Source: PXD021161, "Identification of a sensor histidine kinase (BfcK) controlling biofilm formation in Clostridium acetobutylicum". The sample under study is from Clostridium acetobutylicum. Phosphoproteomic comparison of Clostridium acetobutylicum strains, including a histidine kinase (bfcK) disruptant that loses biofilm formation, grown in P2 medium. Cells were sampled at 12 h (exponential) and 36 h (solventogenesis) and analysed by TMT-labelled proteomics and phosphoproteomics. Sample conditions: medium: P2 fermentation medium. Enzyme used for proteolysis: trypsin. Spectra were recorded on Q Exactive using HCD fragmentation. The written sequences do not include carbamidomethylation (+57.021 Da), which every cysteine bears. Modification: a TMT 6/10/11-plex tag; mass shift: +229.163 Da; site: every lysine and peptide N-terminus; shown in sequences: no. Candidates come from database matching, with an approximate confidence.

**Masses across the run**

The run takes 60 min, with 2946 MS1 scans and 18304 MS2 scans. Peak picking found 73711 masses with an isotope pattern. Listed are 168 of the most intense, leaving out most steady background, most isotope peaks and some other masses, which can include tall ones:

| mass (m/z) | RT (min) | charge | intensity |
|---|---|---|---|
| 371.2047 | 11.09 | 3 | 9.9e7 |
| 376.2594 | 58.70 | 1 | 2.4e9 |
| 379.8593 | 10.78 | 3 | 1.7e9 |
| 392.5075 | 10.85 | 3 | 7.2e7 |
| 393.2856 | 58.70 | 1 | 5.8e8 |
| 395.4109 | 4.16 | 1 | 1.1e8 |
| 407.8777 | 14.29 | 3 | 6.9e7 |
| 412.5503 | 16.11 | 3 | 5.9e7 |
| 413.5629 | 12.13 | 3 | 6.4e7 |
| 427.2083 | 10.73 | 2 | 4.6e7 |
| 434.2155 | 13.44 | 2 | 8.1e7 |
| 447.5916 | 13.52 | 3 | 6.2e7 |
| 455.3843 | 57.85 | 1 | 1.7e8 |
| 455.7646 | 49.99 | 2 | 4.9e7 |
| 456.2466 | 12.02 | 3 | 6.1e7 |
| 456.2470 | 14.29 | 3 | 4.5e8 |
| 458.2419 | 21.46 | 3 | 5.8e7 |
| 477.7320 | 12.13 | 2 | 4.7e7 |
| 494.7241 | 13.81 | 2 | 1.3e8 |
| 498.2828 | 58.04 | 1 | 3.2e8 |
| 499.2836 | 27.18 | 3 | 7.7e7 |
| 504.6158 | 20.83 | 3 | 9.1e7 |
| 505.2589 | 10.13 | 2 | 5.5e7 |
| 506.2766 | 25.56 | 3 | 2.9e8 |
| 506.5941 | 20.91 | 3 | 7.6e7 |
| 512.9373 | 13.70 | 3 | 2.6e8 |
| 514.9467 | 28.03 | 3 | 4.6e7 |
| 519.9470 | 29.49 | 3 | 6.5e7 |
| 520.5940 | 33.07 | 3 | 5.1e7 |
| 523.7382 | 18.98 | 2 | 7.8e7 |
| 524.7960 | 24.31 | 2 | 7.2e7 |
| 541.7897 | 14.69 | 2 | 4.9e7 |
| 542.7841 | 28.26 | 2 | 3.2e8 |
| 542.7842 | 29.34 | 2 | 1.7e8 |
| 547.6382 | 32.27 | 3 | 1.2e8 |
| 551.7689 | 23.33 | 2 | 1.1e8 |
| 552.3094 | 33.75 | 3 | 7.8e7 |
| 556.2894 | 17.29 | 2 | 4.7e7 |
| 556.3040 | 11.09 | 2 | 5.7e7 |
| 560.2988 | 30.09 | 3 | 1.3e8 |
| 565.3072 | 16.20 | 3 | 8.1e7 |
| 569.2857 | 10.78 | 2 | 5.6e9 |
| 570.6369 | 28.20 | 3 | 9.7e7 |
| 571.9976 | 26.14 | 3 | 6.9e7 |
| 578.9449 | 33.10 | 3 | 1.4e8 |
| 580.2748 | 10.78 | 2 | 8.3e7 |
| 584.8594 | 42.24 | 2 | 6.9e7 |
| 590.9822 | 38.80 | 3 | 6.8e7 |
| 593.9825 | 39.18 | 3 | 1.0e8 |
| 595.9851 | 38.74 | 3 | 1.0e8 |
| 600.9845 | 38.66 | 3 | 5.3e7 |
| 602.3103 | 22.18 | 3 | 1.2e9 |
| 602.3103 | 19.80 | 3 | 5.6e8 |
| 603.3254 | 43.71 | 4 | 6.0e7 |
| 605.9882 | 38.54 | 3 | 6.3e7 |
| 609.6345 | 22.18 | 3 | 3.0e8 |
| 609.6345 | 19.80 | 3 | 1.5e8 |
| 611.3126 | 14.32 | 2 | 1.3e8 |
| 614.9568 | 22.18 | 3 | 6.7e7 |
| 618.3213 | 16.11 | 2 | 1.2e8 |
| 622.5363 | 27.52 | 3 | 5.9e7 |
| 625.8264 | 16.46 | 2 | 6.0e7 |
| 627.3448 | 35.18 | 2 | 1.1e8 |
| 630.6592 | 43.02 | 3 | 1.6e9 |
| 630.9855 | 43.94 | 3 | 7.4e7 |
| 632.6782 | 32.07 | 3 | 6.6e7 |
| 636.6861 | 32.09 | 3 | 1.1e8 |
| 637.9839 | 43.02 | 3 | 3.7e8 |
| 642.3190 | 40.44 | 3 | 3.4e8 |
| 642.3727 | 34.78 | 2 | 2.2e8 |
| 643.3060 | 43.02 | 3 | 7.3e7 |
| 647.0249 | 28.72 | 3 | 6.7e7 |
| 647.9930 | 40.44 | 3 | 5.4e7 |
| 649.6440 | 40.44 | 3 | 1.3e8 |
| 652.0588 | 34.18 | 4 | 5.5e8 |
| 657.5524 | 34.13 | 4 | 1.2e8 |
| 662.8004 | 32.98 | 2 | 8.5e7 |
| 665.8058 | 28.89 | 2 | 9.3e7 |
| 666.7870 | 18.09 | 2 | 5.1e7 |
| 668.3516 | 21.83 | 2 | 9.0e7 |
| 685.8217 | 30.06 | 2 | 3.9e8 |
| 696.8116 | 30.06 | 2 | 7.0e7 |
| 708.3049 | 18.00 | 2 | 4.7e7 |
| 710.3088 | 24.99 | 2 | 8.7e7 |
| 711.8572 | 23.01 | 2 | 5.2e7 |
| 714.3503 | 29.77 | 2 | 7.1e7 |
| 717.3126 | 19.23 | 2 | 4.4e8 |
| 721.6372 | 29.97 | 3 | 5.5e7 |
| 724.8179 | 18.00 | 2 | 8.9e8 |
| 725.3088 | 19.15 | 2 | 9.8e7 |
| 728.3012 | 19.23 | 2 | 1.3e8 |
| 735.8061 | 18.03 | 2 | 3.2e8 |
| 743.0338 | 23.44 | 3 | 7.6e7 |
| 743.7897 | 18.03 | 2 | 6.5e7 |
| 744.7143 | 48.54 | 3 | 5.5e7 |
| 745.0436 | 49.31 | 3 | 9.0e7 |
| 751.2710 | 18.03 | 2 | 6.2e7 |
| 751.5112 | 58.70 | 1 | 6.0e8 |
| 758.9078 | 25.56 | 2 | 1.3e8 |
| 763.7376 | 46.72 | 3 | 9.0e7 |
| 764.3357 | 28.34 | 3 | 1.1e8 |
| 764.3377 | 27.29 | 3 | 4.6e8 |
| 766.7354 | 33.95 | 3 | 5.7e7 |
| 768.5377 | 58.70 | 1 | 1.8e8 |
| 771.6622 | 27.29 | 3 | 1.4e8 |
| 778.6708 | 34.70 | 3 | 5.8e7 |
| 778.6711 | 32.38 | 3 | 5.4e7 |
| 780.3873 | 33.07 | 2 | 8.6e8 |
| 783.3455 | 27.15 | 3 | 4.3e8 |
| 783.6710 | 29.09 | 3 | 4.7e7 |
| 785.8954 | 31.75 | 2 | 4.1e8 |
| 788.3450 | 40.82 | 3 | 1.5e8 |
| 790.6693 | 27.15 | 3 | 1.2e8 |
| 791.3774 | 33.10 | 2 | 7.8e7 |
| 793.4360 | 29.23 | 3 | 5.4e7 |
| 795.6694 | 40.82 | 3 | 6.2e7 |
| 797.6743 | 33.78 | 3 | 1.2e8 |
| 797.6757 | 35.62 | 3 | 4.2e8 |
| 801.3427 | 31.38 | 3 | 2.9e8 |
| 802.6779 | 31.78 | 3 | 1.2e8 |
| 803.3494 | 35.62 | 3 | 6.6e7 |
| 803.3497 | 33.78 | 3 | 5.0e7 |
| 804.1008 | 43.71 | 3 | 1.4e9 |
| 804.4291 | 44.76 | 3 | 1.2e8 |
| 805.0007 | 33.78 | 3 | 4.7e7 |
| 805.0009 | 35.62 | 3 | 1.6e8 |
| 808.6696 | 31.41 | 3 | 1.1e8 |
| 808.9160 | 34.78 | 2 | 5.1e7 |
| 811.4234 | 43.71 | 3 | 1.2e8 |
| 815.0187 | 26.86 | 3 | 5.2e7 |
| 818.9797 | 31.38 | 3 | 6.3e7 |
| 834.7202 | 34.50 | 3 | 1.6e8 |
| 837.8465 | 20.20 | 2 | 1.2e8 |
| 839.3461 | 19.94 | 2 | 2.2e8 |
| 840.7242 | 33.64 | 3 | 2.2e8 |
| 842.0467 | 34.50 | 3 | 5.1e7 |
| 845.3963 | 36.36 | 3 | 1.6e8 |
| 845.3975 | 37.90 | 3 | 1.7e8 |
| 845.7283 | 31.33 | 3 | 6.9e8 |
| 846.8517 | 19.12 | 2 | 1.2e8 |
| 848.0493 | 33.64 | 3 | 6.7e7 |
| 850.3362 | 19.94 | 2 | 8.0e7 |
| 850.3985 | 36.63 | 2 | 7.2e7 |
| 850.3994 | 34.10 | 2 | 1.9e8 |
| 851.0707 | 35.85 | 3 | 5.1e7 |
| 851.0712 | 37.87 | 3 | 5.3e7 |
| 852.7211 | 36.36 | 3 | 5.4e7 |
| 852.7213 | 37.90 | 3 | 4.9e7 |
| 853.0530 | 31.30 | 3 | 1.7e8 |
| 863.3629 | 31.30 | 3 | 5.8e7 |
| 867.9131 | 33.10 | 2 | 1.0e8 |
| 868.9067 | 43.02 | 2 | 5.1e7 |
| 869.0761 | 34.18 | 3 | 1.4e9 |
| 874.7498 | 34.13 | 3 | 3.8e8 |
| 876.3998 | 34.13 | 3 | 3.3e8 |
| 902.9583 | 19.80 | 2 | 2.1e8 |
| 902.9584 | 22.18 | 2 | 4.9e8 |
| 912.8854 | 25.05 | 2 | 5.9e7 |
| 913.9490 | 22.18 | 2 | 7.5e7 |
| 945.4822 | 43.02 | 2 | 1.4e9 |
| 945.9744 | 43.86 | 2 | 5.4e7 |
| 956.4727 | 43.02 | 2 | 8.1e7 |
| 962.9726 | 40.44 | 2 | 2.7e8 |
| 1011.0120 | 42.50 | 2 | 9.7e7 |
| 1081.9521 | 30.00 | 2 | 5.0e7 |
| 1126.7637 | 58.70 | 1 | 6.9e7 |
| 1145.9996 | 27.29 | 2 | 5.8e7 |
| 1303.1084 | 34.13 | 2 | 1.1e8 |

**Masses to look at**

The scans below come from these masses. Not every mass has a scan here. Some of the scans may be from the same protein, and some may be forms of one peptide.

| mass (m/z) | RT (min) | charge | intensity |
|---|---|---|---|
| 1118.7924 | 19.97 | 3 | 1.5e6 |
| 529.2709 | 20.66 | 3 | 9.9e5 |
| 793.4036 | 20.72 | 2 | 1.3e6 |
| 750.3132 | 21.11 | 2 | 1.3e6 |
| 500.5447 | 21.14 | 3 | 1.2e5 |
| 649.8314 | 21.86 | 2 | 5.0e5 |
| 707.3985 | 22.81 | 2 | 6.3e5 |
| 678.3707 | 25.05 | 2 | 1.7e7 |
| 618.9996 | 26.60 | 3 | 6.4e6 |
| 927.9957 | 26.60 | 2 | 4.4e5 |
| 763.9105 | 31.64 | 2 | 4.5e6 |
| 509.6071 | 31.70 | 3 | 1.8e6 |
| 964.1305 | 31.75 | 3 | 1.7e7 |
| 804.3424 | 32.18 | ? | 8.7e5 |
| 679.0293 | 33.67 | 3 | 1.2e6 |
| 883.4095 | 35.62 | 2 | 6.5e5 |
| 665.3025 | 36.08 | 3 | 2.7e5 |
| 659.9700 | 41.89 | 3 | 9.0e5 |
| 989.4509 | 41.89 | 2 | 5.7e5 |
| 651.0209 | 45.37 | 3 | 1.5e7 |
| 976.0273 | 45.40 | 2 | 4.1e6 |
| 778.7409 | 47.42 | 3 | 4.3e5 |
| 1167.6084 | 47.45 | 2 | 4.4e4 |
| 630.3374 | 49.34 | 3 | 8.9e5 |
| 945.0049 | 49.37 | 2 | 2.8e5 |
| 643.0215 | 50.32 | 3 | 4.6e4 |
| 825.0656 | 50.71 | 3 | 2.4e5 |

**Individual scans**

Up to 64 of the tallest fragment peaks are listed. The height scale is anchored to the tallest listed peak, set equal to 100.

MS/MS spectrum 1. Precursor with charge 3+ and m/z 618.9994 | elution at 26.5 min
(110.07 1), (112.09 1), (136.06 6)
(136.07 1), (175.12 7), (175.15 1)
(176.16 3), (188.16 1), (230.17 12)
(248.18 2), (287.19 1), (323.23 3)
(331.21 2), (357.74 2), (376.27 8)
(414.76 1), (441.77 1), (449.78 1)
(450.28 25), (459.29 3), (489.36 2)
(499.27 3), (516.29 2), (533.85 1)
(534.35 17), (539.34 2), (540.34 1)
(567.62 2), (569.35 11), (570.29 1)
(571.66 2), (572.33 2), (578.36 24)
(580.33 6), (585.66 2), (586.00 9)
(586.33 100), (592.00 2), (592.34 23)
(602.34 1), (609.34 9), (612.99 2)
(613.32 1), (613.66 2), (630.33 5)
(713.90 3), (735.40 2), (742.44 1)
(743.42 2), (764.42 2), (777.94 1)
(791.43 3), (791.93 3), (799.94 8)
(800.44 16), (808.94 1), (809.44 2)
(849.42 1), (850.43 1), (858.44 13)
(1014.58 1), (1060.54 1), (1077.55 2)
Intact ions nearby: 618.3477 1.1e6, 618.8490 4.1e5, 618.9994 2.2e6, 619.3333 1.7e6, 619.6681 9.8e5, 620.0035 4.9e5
Fragment ions: [(112.09, "R-NH3 immonium"), (175.12, "y1"), (230.17, "whole tag"), (323.23, "y3²⁺"), (331.21, "b1"), (357.74, "y4-H3PO4²⁺"), (414.76, "y5-H3PO4²⁺"), (450.28, "y6-H3PO4²⁺"), (499.27, "y6²⁺"), (516.29, "b4"), (586.33, "precursor-H3PO4³⁺"), (612.99, "precursor-H2O³⁺"), (613.32, "y8²⁺"), (630.33, "b5"), (713.90, "y12-H3PO4²⁺"), (735.40, "b11-H3PO4²⁺"), (743.42, "b6"), (858.44, "b7"), (1014.58, "y7-H3PO4")]
Ranked matches:
- TGGANLDANS[+79.9663]KLR | 0.99
From: Probable transcriptional regulatory protein CA_C2295 (CA_C2295, Q97GS1)

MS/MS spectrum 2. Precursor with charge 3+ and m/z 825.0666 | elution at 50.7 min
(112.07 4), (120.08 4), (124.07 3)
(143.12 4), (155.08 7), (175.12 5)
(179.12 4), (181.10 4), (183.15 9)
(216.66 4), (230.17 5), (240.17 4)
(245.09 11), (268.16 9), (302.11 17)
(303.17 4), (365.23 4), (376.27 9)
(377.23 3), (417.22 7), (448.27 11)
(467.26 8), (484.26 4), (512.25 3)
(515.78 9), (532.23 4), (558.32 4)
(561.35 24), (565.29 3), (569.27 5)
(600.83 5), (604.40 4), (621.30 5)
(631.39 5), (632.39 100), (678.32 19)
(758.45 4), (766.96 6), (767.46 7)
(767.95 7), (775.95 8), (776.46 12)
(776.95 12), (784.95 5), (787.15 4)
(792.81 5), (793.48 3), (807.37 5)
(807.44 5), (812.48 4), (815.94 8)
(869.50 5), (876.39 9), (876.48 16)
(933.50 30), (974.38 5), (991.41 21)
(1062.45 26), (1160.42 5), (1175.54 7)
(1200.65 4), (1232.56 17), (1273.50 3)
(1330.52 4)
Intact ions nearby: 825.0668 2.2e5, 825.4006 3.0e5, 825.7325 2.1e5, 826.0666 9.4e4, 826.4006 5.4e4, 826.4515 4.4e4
Fragment ions: [(120.08, "F immonium"), (155.08, "internal GP"), (175.12, "y1"), (230.17, "whole tag"), (245.09, "internal PM[+15.9949]"), (268.16, "internal GPL"), (302.11, "internal PM[+15.9949]G"), (303.17, "y2"), (377.23, "b1"), (417.22, "y3"), (448.27, "b2"), (512.25, "internal PM[+15.9949]GPL"), (561.35, "b3"), (569.27, "internal PM[+15.9949]GPLG"), (604.40, "a4"), (621.30, "y5"), (632.39, "b4"), (678.32, "y6"), (807.37, "y7"), (812.48, "b6-CH4SO"), (869.50, "b7-CH4SO"), (876.39, "y8-H3PO4"), (876.48, "b6"), (933.50, "b7"), (991.41, "y9-H3PO4"), (1062.45, "y10-H3PO4"), (1160.42, "y10"), (1175.54, "y11-H3PO4"), (1200.65, "b10"), (1232.56, "y12-H3PO4"), (1273.50, "y11"), (1330.52, "y12")]
Ranked matches:
- FALAPM[+15.9949]GPLGLADS[+79.9663]EGGFNQR | 0.99
From: 2-enoate reductase (Two distinct NAD(FAD)-dependent dehydrogenase domains) (CA_C3371, Q97DV0)

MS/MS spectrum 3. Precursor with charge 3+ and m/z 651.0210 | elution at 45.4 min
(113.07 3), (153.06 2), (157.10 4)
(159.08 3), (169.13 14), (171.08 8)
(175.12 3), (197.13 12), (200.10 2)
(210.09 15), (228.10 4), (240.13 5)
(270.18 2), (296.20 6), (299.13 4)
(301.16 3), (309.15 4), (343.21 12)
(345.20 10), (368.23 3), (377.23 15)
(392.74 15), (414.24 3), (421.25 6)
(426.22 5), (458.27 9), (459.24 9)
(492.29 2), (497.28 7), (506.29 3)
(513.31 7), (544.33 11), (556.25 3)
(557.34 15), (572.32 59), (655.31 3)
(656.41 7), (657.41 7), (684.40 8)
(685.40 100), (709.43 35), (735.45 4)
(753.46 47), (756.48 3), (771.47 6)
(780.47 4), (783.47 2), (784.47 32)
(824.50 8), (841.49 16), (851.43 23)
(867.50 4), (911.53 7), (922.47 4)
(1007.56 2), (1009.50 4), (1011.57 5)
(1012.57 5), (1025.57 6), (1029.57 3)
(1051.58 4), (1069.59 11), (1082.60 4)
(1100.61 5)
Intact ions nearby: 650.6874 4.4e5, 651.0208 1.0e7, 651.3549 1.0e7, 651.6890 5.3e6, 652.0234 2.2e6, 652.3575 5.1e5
Fragment ions: [(157.10, "internal VG"), (159.08, "internal GT"), (169.13, "internal PV-CO"), (175.12, "y1"), (197.13, "internal PV"), (270.18, "internal LVG"), (296.20, "internal PVV"), (345.20, "b1"), (377.23, "y7-H3PO4²⁺"), (426.22, "y7²⁺"), (458.27, "y4-H3PO4"), (459.24, "b3"), (544.33, "a4"), (556.25, "y4"), (557.34, "y5-H3PO4"), (572.32, "b4"), (655.31, "y5"), (656.41, "y6-H3PO4"), (657.41, "a5"), (685.40, "b5"), (753.46, "y7-H3PO4"), (756.48, "a6"), (784.47, "b6"), (824.50, "y8-H3PO4"), (841.49, "b7"), (851.43, "y7"), (911.53, "y9-H3PO4"), (922.47, "y8"), (1009.50, "y9"), (1011.57, "b9-H2O"), (1012.57, "y10-H3PO4"), (1029.57, "b9"), (1069.59, "y11-H3PO4"), (1082.60, "b10-H2O"), (1100.61, "b10")]
Ranked matches:
- N[+0.9840]GGILVGTSAPVVLTS[+79.9663]R | 0.90
From: Phosphate butyryltransferase (ptb, P58255)

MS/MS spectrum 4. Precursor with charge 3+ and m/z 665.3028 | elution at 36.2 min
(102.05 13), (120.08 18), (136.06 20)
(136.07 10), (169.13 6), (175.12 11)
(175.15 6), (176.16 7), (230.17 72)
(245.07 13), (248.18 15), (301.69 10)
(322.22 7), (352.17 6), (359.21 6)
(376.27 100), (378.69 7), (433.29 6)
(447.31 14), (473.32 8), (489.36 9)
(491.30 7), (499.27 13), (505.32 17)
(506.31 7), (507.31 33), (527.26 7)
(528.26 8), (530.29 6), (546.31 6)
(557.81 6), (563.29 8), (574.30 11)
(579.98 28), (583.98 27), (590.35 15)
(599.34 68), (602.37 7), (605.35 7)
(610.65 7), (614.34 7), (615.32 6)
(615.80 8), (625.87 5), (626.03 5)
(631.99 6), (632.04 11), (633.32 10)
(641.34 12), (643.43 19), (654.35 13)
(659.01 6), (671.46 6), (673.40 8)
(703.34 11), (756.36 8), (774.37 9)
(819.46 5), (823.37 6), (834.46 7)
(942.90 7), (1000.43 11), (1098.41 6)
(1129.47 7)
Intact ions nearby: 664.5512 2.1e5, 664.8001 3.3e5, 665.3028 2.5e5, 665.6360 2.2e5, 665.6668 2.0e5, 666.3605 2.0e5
Fragment ions: [(102.05, "E immonium"), (230.17, "whole tag"), (376.27, "y1"), (507.31, "y2"), (528.26, "b3-H3PO4"), (641.34, "b4-H3PO4"), (654.35, "y3"), (756.36, "b5-H3PO4"), (1000.43, "b7-H3PO4"), (1098.41, "b7"), (1129.47, "b8-H3PO4")]
Ranked matches:
- NDS[+79.9663]IDEDELM[+15.9949]MK | 0.98
From: Probable transcriptional regulatory protein CA_C2295 (CA_C2295, Q97GS1)

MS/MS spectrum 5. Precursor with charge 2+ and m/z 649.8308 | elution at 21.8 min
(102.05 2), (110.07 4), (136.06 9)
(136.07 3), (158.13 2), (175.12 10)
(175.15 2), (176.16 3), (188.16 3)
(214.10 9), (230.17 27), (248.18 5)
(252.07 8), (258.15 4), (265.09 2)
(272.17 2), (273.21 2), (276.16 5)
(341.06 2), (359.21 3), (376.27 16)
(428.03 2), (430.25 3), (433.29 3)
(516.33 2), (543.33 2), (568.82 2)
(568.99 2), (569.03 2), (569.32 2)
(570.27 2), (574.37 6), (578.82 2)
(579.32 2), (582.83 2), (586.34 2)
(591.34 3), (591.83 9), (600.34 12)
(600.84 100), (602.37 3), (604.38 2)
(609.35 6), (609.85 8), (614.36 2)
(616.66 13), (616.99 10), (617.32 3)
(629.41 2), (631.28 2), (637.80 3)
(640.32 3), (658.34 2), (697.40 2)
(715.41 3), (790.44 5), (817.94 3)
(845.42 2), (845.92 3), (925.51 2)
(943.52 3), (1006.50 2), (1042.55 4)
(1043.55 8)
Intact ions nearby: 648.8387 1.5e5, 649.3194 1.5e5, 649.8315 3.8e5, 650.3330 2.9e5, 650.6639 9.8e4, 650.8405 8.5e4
Fragment ions: [(102.05, "E immonium"), (175.12, "y1"), (230.17, "whole tag"), (258.15, "y2-H3PO4"), (359.21, "b1"), (430.25, "b2"), (543.33, "b3"), (600.84, "precursor-H3PO4²⁺"), (614.36, "b4"), (658.34, "y6-H3PO4"), (697.40, "b5-H2O"), (715.41, "b5"), (925.51, "b7-H2O"), (943.52, "b7")]
Ranked matches:
- EAIATVET[+79.9663]R | 0.90
- EAIAT[+79.9663]VETR | 0.10
The peaks do not settle the modification site.
From: Uncharacterized secreted protein, YajC family (CA_C2281, Q97GT4)

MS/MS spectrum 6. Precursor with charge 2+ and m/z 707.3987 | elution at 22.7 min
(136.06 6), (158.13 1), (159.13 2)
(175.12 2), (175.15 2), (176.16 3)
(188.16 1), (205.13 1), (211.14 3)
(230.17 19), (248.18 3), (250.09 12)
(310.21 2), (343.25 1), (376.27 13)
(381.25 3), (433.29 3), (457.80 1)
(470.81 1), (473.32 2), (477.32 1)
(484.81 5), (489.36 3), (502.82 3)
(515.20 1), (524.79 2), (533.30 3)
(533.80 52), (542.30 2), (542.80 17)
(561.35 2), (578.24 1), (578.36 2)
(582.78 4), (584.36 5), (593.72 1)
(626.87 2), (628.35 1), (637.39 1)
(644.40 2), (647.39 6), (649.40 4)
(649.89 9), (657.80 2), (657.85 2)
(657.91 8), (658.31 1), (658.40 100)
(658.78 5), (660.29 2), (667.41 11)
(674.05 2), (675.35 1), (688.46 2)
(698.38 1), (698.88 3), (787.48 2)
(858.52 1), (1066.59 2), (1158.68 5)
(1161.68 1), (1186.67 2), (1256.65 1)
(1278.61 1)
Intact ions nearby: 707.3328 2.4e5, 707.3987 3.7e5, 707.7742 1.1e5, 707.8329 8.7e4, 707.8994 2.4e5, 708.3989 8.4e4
Fragment ions: [(230.17, "whole tag"), (343.25, "b1"), (376.27, "y1"), (433.29, "y2"), (628.35, "b4-H3PO4"), (658.40, "precursor-H3PO4²⁺"), (688.46, "y4"), (698.38, "precursor-H2O²⁺"), (698.88, "precursor-NH3²⁺")]
Ranked matches:
- LSES[+79.9663]VRGK | 0.75
- LS[+79.9663]ESVRGK | 0.20
The peaks do not settle the modification site.
From: ribose-phosphate diphosphokinase (CA_C0819, Q97KU7)

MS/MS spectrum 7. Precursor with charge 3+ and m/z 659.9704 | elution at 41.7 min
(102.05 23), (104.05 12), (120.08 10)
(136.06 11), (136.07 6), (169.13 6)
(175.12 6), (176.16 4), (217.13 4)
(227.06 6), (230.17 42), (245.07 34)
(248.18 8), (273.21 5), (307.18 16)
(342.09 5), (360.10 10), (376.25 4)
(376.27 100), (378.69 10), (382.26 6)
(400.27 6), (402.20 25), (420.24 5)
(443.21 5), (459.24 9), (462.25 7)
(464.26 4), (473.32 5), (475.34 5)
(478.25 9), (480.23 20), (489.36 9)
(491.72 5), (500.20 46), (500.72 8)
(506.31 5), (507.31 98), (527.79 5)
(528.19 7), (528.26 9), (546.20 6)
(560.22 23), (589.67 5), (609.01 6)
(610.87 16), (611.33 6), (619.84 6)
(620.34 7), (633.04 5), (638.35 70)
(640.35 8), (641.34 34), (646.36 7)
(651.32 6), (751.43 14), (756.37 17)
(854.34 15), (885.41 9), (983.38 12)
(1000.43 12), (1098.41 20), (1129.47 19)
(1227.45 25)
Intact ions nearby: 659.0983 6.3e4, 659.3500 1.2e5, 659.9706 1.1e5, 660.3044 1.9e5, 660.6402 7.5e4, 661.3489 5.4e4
Against scan 4, this peptide measures about 16.00 Da lighter. Shared peaks include scan 4's b7, y1 and y2. Shifted by that mass: that scan's y3 to 638.35.
Fragment ions: [(102.05, "E immonium"), (104.05, "M immonium"), (227.06, "internal DE-H2O"), (230.17, "whole tag"), (245.07, "internal DE"), (342.09, "internal DED-H2O"), (360.10, "internal DED"), (376.27, "y1"), (459.24, "b2"), (507.31, "y2"), (528.26, "b3-H3PO4"), (620.34, "y3-H2O"), (638.35, "y3"), (641.34, "b4-H3PO4"), (751.43, "y4"), (756.37, "b5-H3PO4"), (854.34, "b5"), (885.41, "b6-H3PO4"), (983.38, "b6"), (1000.43, "b7-H3PO4"), (1098.41, "b7"), (1129.47, "b8-H3PO4"), (1227.45, "b8")]
Ranked matches:
- NDS[+79.9663]IDEDELMMK | 0.99
From: Probable transcriptional regulatory protein CA_C2295 (CA_C2295, Q97GS1)

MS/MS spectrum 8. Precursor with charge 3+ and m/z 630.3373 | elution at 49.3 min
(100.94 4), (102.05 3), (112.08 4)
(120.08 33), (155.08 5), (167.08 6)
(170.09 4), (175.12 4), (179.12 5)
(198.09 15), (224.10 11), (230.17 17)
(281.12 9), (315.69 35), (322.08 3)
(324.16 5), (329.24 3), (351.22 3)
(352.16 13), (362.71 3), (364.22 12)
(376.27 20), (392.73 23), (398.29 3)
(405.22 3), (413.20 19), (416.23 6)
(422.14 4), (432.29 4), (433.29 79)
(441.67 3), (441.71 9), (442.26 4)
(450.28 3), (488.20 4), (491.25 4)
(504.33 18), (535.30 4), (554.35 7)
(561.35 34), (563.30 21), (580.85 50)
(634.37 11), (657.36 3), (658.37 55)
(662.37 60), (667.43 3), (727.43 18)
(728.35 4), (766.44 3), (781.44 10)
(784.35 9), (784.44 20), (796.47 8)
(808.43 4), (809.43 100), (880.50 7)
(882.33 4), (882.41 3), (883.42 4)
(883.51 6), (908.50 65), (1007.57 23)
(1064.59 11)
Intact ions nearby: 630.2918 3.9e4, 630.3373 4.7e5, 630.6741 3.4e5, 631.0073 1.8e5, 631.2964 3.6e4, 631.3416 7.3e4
Fragment ions: [(102.05, "E immonium"), (120.08, "F immonium"), (155.08, "internal GP"), (230.17, "whole tag"), (315.69, "y5-H3PO4²⁺"), (322.08, "internal GPS[+79.9663]"), (364.22, "y6-H3PO4²⁺"), (376.27, "y1"), (392.73, "y7-H3PO4²⁺"), (413.20, "y6²⁺"), (416.23, "b2"), (433.29, "y2"), (441.71, "y7²⁺"), (442.26, "y8-H3PO4²⁺"), (491.25, "y8²⁺"), (504.33, "y3"), (535.30, "a3"), (561.35, "y4"), (563.30, "b3"), (634.37, "a4"), (662.37, "b4"), (727.43, "y6-H3PO4"), (728.35, "y5"), (781.44, "a5"), (784.44, "y7-H3PO4"), (809.43, "b5"), (880.50, "a6"), (882.41, "y7"), (883.51, "y8-H3PO4"), (908.50, "b6"), (1007.57, "b7"), (1064.59, "b8")]
Ranked matches:
- GEFVFVVGPS[+79.9663]GAGK | 0.99
From: Cell division ATP-binding protein FtsE (ftsE, Q97LQ7)

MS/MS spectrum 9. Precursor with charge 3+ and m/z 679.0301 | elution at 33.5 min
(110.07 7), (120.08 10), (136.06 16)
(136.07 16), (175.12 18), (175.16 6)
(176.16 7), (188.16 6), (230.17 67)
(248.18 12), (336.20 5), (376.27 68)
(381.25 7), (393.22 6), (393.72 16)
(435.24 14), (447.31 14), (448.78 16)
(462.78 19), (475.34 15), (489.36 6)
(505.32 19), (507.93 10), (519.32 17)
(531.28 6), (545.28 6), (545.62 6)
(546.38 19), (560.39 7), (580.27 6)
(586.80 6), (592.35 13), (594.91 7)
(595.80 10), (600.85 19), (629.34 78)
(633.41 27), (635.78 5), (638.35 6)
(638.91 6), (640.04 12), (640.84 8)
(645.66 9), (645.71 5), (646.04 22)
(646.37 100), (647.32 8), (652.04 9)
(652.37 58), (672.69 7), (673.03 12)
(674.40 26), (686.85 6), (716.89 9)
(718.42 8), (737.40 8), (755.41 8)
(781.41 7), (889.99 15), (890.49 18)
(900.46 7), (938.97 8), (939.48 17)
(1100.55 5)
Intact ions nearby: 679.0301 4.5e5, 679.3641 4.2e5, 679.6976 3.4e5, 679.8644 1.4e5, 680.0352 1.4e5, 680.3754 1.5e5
Fragment ions: [(136.07, "Y immonium"), (230.17, "whole tag"), (376.27, "y1"), (381.25, "b3²⁺"), (462.78, "b4²⁺"), (505.32, "y2"), (519.32, "b5²⁺"), (592.35, "y3"), (640.84, "b6²⁺"), (646.37, "precursor-H3PO4³⁺"), (673.03, "precursor-H2O³⁺"), (737.40, "y4-H2O"), (755.41, "y4")]
Ranked matches:
- KSSYLY[+79.9663]YSEK | 0.75
- KSSYLYYS[+79.9663]EK | 0.20
The peaks do not settle the modification site.
From: Histidinol dehydrogenase (hisD, Q97KI2)

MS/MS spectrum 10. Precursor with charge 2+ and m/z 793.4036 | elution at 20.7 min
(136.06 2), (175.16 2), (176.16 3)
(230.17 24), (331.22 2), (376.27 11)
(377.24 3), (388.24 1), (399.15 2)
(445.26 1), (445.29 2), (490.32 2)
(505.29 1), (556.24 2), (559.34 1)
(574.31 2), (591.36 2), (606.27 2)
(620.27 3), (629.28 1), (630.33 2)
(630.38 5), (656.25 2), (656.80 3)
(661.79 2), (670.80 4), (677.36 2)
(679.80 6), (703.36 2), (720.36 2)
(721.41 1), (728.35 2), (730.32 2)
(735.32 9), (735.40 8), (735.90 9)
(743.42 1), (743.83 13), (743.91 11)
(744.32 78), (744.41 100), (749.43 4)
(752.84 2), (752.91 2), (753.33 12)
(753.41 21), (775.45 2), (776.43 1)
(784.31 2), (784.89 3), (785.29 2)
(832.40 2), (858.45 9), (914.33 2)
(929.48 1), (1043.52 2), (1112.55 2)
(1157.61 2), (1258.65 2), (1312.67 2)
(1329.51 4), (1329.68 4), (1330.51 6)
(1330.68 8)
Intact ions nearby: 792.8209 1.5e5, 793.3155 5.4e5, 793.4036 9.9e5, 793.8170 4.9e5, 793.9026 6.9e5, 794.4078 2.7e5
Against scan 1, this peptide measures about 269.18 Da lighter. Recurring here: that scan's b1, b5, b6 and b7.
Fragment ions: [(230.17, "whole tag"), (331.22, "b1"), (376.27, "y1"), (388.24, "b2"), (445.26, "b3"), (445.29, "y2-H3PO4"), (559.34, "y3-H3PO4"), (630.33, "b5"), (630.38, "y4-H3PO4"), (728.35, "y4"), (743.42, "b6"), (744.41, "precursor-H3PO4²⁺"), (784.89, "precursor-NH3²⁺"), (858.45, "b7"), (929.48, "b8"), (1043.52, "b9"), (1112.55, "b10-H3PO4"), (1157.61, "y10-H3PO4")]
Ranked matches:
- TGGANLDANS[+79.9663]K | 0.99
From: Probable transcriptional regulatory protein CA_C2295 (CA_C2295, Q97GS1)

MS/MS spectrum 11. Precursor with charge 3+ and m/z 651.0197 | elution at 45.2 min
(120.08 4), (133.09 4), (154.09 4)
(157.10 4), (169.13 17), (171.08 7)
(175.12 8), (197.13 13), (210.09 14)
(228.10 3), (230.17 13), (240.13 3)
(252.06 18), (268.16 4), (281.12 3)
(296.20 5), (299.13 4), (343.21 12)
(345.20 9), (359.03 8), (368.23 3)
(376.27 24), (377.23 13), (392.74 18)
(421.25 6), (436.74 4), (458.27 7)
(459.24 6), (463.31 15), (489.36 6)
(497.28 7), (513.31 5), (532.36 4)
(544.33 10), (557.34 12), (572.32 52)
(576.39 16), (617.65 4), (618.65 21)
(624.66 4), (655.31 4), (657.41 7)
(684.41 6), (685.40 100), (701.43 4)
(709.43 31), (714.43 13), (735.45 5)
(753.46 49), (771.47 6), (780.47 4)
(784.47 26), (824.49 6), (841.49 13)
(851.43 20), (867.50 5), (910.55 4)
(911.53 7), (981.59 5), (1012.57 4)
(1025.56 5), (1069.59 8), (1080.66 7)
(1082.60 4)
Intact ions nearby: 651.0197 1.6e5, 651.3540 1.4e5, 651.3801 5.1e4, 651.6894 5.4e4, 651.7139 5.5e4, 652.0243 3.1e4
The same precursor as scan 3 and at about the same time. A modification may sit on another residue here, which would move the fragments between the two sites. The peaks in common include scan 3's b3, b4, b5, b6, b7, y1, y5 and y7.
Fragment ions: [(157.10, "internal VG"), (169.13, "internal PV-CO"), (175.12, "y1"), (197.13, "internal PV"), (230.17, "whole tag"), (268.16, "internal APV"), (296.20, "internal PVV"), (345.20, "b1"), (377.23, "y7-H3PO4²⁺"), (458.27, "y4-H3PO4"), (459.24, "b3"), (544.33, "a4"), (557.34, "y5-H3PO4"), (572.32, "b4"), (655.31, "y5"), (657.41, "a5"), (685.40, "b5"), (753.46, "y7-H3PO4"), (784.47, "b6"), (824.49, "y8-H3PO4"), (841.49, "b7"), (851.43, "y7"), (911.53, "y9-H3PO4"), (1012.57, "y10-H3PO4"), (1069.59, "y11-H3PO4"), (1082.60, "b10-H2O")]
Ranked matches:
- N[+0.9840]GGILVGTSAPVVLT[+79.9663]SR | 0.90
From: Phosphate butyryltransferase (ptb, P58255)

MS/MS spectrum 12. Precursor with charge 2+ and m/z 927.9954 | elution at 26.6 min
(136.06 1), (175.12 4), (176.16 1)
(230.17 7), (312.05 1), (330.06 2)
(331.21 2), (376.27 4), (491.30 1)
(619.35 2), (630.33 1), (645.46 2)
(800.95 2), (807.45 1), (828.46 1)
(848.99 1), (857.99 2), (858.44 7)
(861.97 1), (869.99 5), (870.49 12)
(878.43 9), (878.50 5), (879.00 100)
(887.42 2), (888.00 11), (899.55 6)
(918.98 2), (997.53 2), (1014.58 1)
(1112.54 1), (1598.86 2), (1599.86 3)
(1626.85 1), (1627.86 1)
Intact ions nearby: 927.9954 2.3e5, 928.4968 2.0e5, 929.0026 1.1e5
The same neutral mass as scan 1, in a different charge state and at about the same time. The peaks in common include scan 1's b1, b5, b7 and y1.
Fragment ions: [(175.12, "y1"), (230.17, "whole tag"), (331.21, "b1"), (630.33, "b5"), (645.46, "y3"), (858.44, "b7"), (879.00, "precursor-H3PO4²⁺"), (899.55, "y6-H3PO4"), (918.98, "precursor-H2O²⁺"), (997.53, "y6"), (1014.58, "y7-H3PO4"), (1112.54, "b10-H3PO4")]
Ranked matches:
- TGGANLDANS[+79.9663]KLR | 0.99
From: Probable transcriptional regulatory protein CA_C2295 (CA_C2295, Q97GS1)

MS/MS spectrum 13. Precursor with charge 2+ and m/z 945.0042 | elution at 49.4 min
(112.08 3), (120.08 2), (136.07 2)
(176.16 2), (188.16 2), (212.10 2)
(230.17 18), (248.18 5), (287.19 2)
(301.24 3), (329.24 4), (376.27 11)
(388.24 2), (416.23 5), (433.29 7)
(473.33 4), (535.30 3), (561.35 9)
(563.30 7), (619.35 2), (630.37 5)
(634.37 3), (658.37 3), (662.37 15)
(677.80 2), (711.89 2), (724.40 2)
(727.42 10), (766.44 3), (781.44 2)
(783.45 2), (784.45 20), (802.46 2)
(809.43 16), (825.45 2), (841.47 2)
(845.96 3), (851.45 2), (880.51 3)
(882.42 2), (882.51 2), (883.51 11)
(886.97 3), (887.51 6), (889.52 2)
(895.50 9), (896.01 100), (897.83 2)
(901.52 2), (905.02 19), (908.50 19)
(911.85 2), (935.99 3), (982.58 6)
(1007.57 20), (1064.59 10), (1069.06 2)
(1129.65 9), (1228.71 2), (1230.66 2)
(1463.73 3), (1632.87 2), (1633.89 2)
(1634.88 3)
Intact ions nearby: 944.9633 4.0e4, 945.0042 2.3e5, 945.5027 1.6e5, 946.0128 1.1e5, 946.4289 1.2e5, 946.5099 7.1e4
Same neutral mass as scan 8, in a different charge state and at about the same time. The peaks in common include that scan's b5, b6, b7, b8, y1, y2, y4 and y7.
Fragment ions: [(120.08, "F immonium"), (230.17, "whole tag"), (287.19, "b1"), (376.27, "y1"), (388.24, "a2"), (416.23, "b2"), (433.29, "y2"), (535.30, "a3"), (561.35, "y4"), (563.30, "b3"), (630.37, "y5-H3PO4"), (634.37, "a4"), (662.37, "b4"), (727.42, "y6-H3PO4"), (781.44, "a5"), (784.45, "y7-H3PO4"), (809.43, "b5"), (880.51, "a6"), (882.42, "y7"), (883.51, "y8-H3PO4"), (896.01, "precursor-H3PO4²⁺"), (908.50, "b6"), (935.99, "precursor-H2O²⁺"), (982.58, "y9-H3PO4"), (1007.57, "b7"), (1064.59, "b8"), (1129.65, "y10-H3PO4"), (1228.71, "y11-H3PO4"), (1230.66, "b10-H3PO4")]
Ranked matches:
- GEFVFVVGPS[+79.9663]GAGK | 0.99
From: Cell division ATP-binding protein FtsE (ftsE, Q97LQ7)

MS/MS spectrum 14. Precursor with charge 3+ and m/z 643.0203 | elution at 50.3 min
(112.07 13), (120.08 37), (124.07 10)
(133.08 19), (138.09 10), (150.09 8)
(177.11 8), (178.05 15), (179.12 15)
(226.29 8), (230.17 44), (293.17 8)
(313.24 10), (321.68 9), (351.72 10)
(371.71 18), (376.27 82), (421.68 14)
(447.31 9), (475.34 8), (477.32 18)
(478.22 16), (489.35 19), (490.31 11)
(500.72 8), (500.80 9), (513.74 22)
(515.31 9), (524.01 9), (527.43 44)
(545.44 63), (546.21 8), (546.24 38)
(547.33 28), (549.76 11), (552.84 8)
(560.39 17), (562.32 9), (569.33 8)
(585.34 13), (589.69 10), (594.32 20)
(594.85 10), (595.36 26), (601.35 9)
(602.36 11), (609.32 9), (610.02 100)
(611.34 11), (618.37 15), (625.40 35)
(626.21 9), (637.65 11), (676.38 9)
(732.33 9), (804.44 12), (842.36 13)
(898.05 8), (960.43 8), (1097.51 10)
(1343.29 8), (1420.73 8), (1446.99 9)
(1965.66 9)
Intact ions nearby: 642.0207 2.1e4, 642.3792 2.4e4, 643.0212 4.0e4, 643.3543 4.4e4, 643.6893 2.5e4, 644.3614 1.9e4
Fragment ions: [(230.17, "whole tag"), (376.27, "y1"), (490.31, "y2"), (547.33, "y3"), (601.35, "y4-NH3"), (618.37, "y4"), (842.36, "b5"), (1097.51, "b8")]
Ranked matches:
- M[+15.9949]NS[+79.9663]IALAALVAGNK | 0.85
From: Phosphate butyryltransferase (ptb, P58255)

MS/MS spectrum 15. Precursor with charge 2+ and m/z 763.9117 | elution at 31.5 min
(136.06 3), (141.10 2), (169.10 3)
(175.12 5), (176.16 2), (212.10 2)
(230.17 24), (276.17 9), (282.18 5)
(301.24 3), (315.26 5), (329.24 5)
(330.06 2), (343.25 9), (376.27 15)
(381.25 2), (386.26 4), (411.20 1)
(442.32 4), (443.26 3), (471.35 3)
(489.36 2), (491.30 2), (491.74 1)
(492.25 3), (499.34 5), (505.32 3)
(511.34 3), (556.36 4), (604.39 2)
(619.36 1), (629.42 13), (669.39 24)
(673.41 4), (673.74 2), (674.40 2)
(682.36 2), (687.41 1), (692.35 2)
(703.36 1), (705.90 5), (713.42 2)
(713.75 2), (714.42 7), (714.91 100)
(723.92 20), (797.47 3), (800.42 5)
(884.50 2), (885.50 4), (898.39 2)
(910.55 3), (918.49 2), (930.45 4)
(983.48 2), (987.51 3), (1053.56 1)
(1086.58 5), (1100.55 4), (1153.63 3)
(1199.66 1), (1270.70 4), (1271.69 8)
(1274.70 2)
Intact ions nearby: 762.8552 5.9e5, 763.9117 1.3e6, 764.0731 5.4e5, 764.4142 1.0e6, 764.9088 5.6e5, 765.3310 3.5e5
Fragment ions: [(230.17, "whole tag"), (315.26, "a1"), (343.25, "b1"), (376.27, "y1"), (442.32, "b2"), (511.34, "b3-H3PO4"), (629.42, "y4"), (714.91, "precursor-H3PO4²⁺"), (800.42, "b5-H3PO4"), (898.39, "b5"), (918.49, "y6"), (987.51, "y7-H3PO4"), (1053.56, "b8-H3PO4"), (1086.58, "y8-H3PO4")]
Ranked matches:
- IVS[+79.9663]CEPGVK | 0.45
From: Elongation factor P (efp, Q97HB8), if the peptide is right

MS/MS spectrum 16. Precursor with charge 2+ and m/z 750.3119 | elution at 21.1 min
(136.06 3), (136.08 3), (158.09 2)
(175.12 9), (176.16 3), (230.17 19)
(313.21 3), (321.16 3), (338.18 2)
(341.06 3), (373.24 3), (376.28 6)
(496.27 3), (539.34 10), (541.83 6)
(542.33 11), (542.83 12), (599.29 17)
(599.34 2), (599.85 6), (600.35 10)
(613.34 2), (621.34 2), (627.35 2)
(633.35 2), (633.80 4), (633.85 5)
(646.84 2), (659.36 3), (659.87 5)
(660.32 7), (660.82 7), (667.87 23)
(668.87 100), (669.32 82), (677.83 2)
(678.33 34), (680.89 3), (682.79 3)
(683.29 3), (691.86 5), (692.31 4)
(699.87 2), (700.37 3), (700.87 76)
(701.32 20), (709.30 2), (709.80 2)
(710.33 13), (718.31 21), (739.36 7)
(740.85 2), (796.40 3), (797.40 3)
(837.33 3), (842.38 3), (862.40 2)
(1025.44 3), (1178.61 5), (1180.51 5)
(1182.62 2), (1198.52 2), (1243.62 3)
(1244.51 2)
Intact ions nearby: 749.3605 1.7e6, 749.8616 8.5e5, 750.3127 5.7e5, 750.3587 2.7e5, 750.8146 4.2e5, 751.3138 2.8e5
Fragment ions: [(136.08, "Y immonium"), (158.09, "y1-NH3"), (175.12, "y1"), (230.17, "whole tag"), (321.16, "y2-NH3"), (338.18, "y2"), (599.29, "y4"), (701.32, "precursor-H3PO4²⁺"), (718.31, "precursor-CH4SO²⁺"), (837.33, "b5-CH4SO"), (842.38, "y6"), (1025.44, "y8-H3PO4")]
Ranked matches:
- M[+15.9949]NS[+79.9663]QDFNYR | 0.90
From: ribose-phosphate diphosphokinase (CA_C0819, Q97KU7)

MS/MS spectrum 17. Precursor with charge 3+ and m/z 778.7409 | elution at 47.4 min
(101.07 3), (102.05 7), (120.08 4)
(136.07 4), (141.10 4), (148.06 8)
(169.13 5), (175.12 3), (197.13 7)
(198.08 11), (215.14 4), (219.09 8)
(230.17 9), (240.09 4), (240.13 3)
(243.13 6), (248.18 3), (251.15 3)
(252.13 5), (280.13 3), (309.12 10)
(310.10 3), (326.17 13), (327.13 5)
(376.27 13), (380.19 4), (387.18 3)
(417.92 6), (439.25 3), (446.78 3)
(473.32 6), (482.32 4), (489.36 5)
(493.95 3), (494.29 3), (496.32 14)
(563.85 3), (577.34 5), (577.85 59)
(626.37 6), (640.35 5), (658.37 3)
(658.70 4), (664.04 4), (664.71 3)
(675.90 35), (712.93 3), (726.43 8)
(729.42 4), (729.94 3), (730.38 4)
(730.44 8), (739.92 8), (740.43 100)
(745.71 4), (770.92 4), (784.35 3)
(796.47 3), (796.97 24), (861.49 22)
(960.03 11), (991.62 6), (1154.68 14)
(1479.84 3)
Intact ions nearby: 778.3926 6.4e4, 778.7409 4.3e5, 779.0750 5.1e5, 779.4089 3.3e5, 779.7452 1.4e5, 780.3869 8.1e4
Fragment ions: [(101.07, "Q immonium"), (102.05, "E immonium"), (120.08, "F immonium"), (136.07, "Y immonium"), (148.06, "y1"), (169.13, "internal PV-CO"), (197.13, "internal PV"), (215.14, "internal EI-CO"), (219.09, "y2"), (230.17, "whole tag"), (243.13, "internal EI"), (326.17, "internal PVE"), (387.18, "y4-H3PO4"), (439.25, "internal PVEI"), (446.78, "b4²⁺"), (496.32, "b5²⁺"), (577.85, "b6²⁺"), (626.37, "b7²⁺"), (675.90, "b8²⁺"), (740.43, "b9²⁺"), (796.97, "b10²⁺"), (861.49, "b11²⁺"), (960.03, "b13-H3PO4²⁺"), (991.62, "b5"), (1154.68, "b6"), (1479.84, "b9")]
Ranked matches:
- KFASVYPVEIEQS[+79.9663]VAE | 0.99
From: Large ribosomal subunit protein bL27 (rpmA, Q97JL5)

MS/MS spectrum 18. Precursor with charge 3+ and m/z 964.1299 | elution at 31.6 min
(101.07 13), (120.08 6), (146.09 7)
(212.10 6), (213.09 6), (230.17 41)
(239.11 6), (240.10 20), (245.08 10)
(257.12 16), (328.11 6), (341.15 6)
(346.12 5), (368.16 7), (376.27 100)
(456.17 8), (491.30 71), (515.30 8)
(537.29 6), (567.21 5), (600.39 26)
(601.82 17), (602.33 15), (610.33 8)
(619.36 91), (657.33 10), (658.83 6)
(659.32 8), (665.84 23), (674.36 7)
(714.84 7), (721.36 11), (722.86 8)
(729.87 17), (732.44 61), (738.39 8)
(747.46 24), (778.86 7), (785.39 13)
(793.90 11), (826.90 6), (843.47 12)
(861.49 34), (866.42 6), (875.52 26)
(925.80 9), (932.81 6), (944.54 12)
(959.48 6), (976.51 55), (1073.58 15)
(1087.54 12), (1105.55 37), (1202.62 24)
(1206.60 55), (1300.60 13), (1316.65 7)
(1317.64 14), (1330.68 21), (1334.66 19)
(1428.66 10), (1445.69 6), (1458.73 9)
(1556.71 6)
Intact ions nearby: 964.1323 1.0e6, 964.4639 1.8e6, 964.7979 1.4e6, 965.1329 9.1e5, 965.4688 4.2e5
Fragment ions: no ion series assigned
Ranked matches: unknown

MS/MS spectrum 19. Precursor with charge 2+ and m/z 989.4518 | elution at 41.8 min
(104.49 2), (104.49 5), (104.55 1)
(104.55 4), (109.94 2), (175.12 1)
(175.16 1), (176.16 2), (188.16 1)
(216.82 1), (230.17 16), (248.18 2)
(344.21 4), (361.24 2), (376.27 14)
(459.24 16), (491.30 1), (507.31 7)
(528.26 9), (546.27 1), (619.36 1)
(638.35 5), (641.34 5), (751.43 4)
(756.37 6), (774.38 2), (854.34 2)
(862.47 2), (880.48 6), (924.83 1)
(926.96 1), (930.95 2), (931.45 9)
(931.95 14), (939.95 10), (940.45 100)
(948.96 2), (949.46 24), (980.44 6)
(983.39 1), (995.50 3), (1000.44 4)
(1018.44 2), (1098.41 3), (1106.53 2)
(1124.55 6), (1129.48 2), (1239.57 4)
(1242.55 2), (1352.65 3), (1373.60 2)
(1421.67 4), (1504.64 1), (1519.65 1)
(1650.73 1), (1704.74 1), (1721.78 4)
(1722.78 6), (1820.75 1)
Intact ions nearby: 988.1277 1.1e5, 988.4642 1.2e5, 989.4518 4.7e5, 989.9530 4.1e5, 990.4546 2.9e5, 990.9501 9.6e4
Same neutral mass as scan 7, at another charge and at about the same time. The peaks in common include that scan's b2, b5, b6, b7, y1, y2, y3 and y4.
Fragment ions: [(230.17, "whole tag"), (344.21, "b1"), (376.27, "y1"), (459.24, "b2"), (507.31, "y2"), (528.26, "b3-H3PO4"), (638.35, "y3"), (641.34, "b4-H3PO4"), (751.43, "y4"), (756.37, "b5-H3PO4"), (854.34, "b5"), (862.47, "y5-H2O"), (880.48, "y5"), (940.45, "precursor-H3PO4²⁺"), (980.44, "precursor-H2O²⁺"), (983.39, "b6"), (995.50, "y6"), (1000.44, "b7-H3PO4"), (1098.41, "b7"), (1106.53, "y7-H2O"), (1124.55, "y7"), (1129.48, "b8-H3PO4"), (1239.57, "y8"), (1242.55, "b9-H3PO4"), (1352.65, "y9"), (1373.60, "b10-H3PO4"), (1421.67, "y10-H3PO4"), (1504.64, "b11-H3PO4"), (1519.65, "y10")]
Ranked matches:
- NDS[+79.9663]IDEDELMMK | 0.99
From: Probable transcriptional regulatory protein CA_C2295 (CA_C2295, Q97GS1)

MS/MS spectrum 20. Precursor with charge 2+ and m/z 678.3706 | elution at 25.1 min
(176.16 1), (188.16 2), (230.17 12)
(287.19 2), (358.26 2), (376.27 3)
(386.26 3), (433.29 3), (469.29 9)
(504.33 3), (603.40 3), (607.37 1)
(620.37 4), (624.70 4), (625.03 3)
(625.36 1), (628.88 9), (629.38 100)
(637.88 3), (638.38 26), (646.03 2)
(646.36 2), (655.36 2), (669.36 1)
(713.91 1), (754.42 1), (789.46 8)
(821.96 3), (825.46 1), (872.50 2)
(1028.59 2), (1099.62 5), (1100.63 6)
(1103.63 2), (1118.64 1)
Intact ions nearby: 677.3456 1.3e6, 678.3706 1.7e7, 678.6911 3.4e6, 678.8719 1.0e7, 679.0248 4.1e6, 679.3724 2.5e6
Fragment ions: [(230.17, "whole tag"), (287.19, "b1"), (358.26, "a2"), (376.27, "y1"), (386.26, "b2"), (433.29, "y2"), (469.29, "b3-H3PO4"), (504.33, "y3"), (603.40, "y4"), (629.38, "precursor-H3PO4²⁺"), (655.36, "b5-H3PO4"), (669.36, "precursor-H2O²⁺"), (754.42, "b6-H3PO4"), (789.46, "y6"), (825.46, "b7-H3PO4"), (872.50, "y7-H3PO4")]
Ranked matches:
- GVT[+79.9663]GEVAGK | 0.99
From: Phosphate butyryltransferase (ptb, P58255)

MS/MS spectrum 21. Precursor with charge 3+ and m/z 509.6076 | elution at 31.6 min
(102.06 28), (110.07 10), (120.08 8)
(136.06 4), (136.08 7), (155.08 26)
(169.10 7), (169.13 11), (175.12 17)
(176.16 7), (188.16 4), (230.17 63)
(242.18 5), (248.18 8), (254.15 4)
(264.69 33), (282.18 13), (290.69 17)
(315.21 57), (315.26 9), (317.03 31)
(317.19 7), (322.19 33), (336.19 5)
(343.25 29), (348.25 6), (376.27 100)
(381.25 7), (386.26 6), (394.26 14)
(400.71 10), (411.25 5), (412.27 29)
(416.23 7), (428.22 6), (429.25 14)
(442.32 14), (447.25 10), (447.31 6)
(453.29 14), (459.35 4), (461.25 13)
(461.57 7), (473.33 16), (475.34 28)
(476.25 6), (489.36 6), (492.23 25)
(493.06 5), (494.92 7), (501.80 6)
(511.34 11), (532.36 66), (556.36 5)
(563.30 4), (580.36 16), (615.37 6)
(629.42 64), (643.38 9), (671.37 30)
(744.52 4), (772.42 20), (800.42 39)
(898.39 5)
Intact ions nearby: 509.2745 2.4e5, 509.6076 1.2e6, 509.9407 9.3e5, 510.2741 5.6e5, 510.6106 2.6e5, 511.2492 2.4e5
Fragment ions: [(102.06, "E immonium"), (155.08, "internal PG"), (230.17, "whole tag"), (254.15, "internal PGV"), (315.21, "y4²⁺"), (315.26, "a1"), (343.25, "b1"), (376.27, "y1"), (442.32, "b2"), (475.34, "y2"), (511.34, "b3-H3PO4"), (532.36, "y3"), (629.42, "y4"), (671.37, "b4-H3PO4"), (800.42, "b5-H3PO4"), (898.39, "b5")]
Ranked matches:
- IVS[+79.9663]CEPGVK | 0.99
From: Elongation factor P (efp, Q97HB8)

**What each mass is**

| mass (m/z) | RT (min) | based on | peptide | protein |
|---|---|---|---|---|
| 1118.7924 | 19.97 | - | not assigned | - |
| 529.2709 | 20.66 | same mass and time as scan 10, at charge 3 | TGGANLDANS[+79.9663]K | CA_C2295 |
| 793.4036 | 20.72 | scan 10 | TGGANLDANS[+79.9663]K | CA_C2295 |
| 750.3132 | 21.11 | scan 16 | M[+15.9949]NS[+79.9663]QDFNYR | ribose-phosphate diphosphokinase (Q97KU7) |
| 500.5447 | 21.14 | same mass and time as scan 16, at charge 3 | M[+15.9949]NS[+79.9663]QDFNYR | ribose-phosphate diphosphokinase (Q97KU7) |
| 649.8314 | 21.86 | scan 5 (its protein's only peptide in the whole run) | EAIATVET[+79.9663]R (site uncertain) | Uncharacterized secreted protein, YajC family (Q97GT4) (rests on one peptide) |
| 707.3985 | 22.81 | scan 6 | LSES[+79.9663]VRGK (site uncertain) | ribose-phosphate diphosphokinase (Q97KU7) |
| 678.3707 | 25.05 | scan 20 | GVT[+79.9663]GEVAGK | ptb |
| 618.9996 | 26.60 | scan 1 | TGGANLDANS[+79.9663]KLR | CA_C2295 |
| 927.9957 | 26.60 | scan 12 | TGGANLDANS[+79.9663]KLR | CA_C2295 |
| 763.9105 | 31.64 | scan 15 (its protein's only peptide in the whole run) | IVS[+79.9663]CEPGVK (only a guess) | efp, if the peptide is right (rests on one peptide) |
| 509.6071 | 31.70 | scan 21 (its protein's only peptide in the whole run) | IVS[+79.9663]CEPGVK | efp (rests on one peptide) |
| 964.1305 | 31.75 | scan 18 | not assigned | - |
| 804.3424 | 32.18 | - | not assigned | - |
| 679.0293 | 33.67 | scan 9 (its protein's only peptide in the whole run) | KSSYLY[+79.9663]YSEK (site uncertain) | hisD (rests on one peptide) |
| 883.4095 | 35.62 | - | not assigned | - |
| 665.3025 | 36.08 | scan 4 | NDS[+79.9663]IDEDELM[+15.9949]MK | CA_C2295 |
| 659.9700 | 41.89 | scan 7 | NDS[+79.9663]IDEDELMMK | CA_C2295 |
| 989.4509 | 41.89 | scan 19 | NDS[+79.9663]IDEDELMMK | CA_C2295 |
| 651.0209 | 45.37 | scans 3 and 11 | N[+0.9840]GGILVGTSAPVVLTS[+79.9663]R | ptb |
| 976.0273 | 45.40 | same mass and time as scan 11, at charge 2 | N[+0.9840]GGILVGTSAPVVLT[+79.9663]SR | ptb |
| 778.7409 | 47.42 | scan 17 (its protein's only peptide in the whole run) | KFASVYPVEIEQS[+79.9663]VAE | rpmA (rests on one peptide) |
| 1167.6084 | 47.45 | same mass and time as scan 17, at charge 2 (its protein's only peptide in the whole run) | KFASVYPVEIEQS[+79.9663]VAE | rpmA (rests on one peptide) |
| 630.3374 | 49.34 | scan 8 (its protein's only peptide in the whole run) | GEFVFVVGPS[+79.9663]GAGK | ftsE (rests on one peptide) |
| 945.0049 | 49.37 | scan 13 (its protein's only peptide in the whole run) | GEFVFVVGPS[+79.9663]GAGK | ftsE (rests on one peptide) |
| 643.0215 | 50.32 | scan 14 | M[+15.9949]NS[+79.9663]IALAALVAGNK | ptb |
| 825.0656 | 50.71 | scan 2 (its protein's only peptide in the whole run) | FALAPM[+15.9949]GPLGLADS[+79.9663]EGGFNQR | 2-enoate reductase (Two distinct NAD(FAD)-dependent dehydrogenase domains) (Q97DV0) (rests on one peptide) |

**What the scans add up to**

- Scans 1, 4, 7, 10, 12 and 19: 3 peptides of Probable transcriptional regulatory protein CA_C2295 (CA_C2295, Q97GS1). These scans cover residues 38-50 and 145-156 of its 246 residues.
- Scans 3, 11, 14 and 20: 3 peptides of Phosphate butyryltransferase (ptb, P58255). These scans cover residues 229-237, 264-280 and 288-301 of its 301 residues.
- Scans 6 and 16: 2 peptides of ribose-phosphate diphosphokinase (CA_C0819, Q97KU7). These scans cover residues 1-9 and 60-67 of its 371 residues.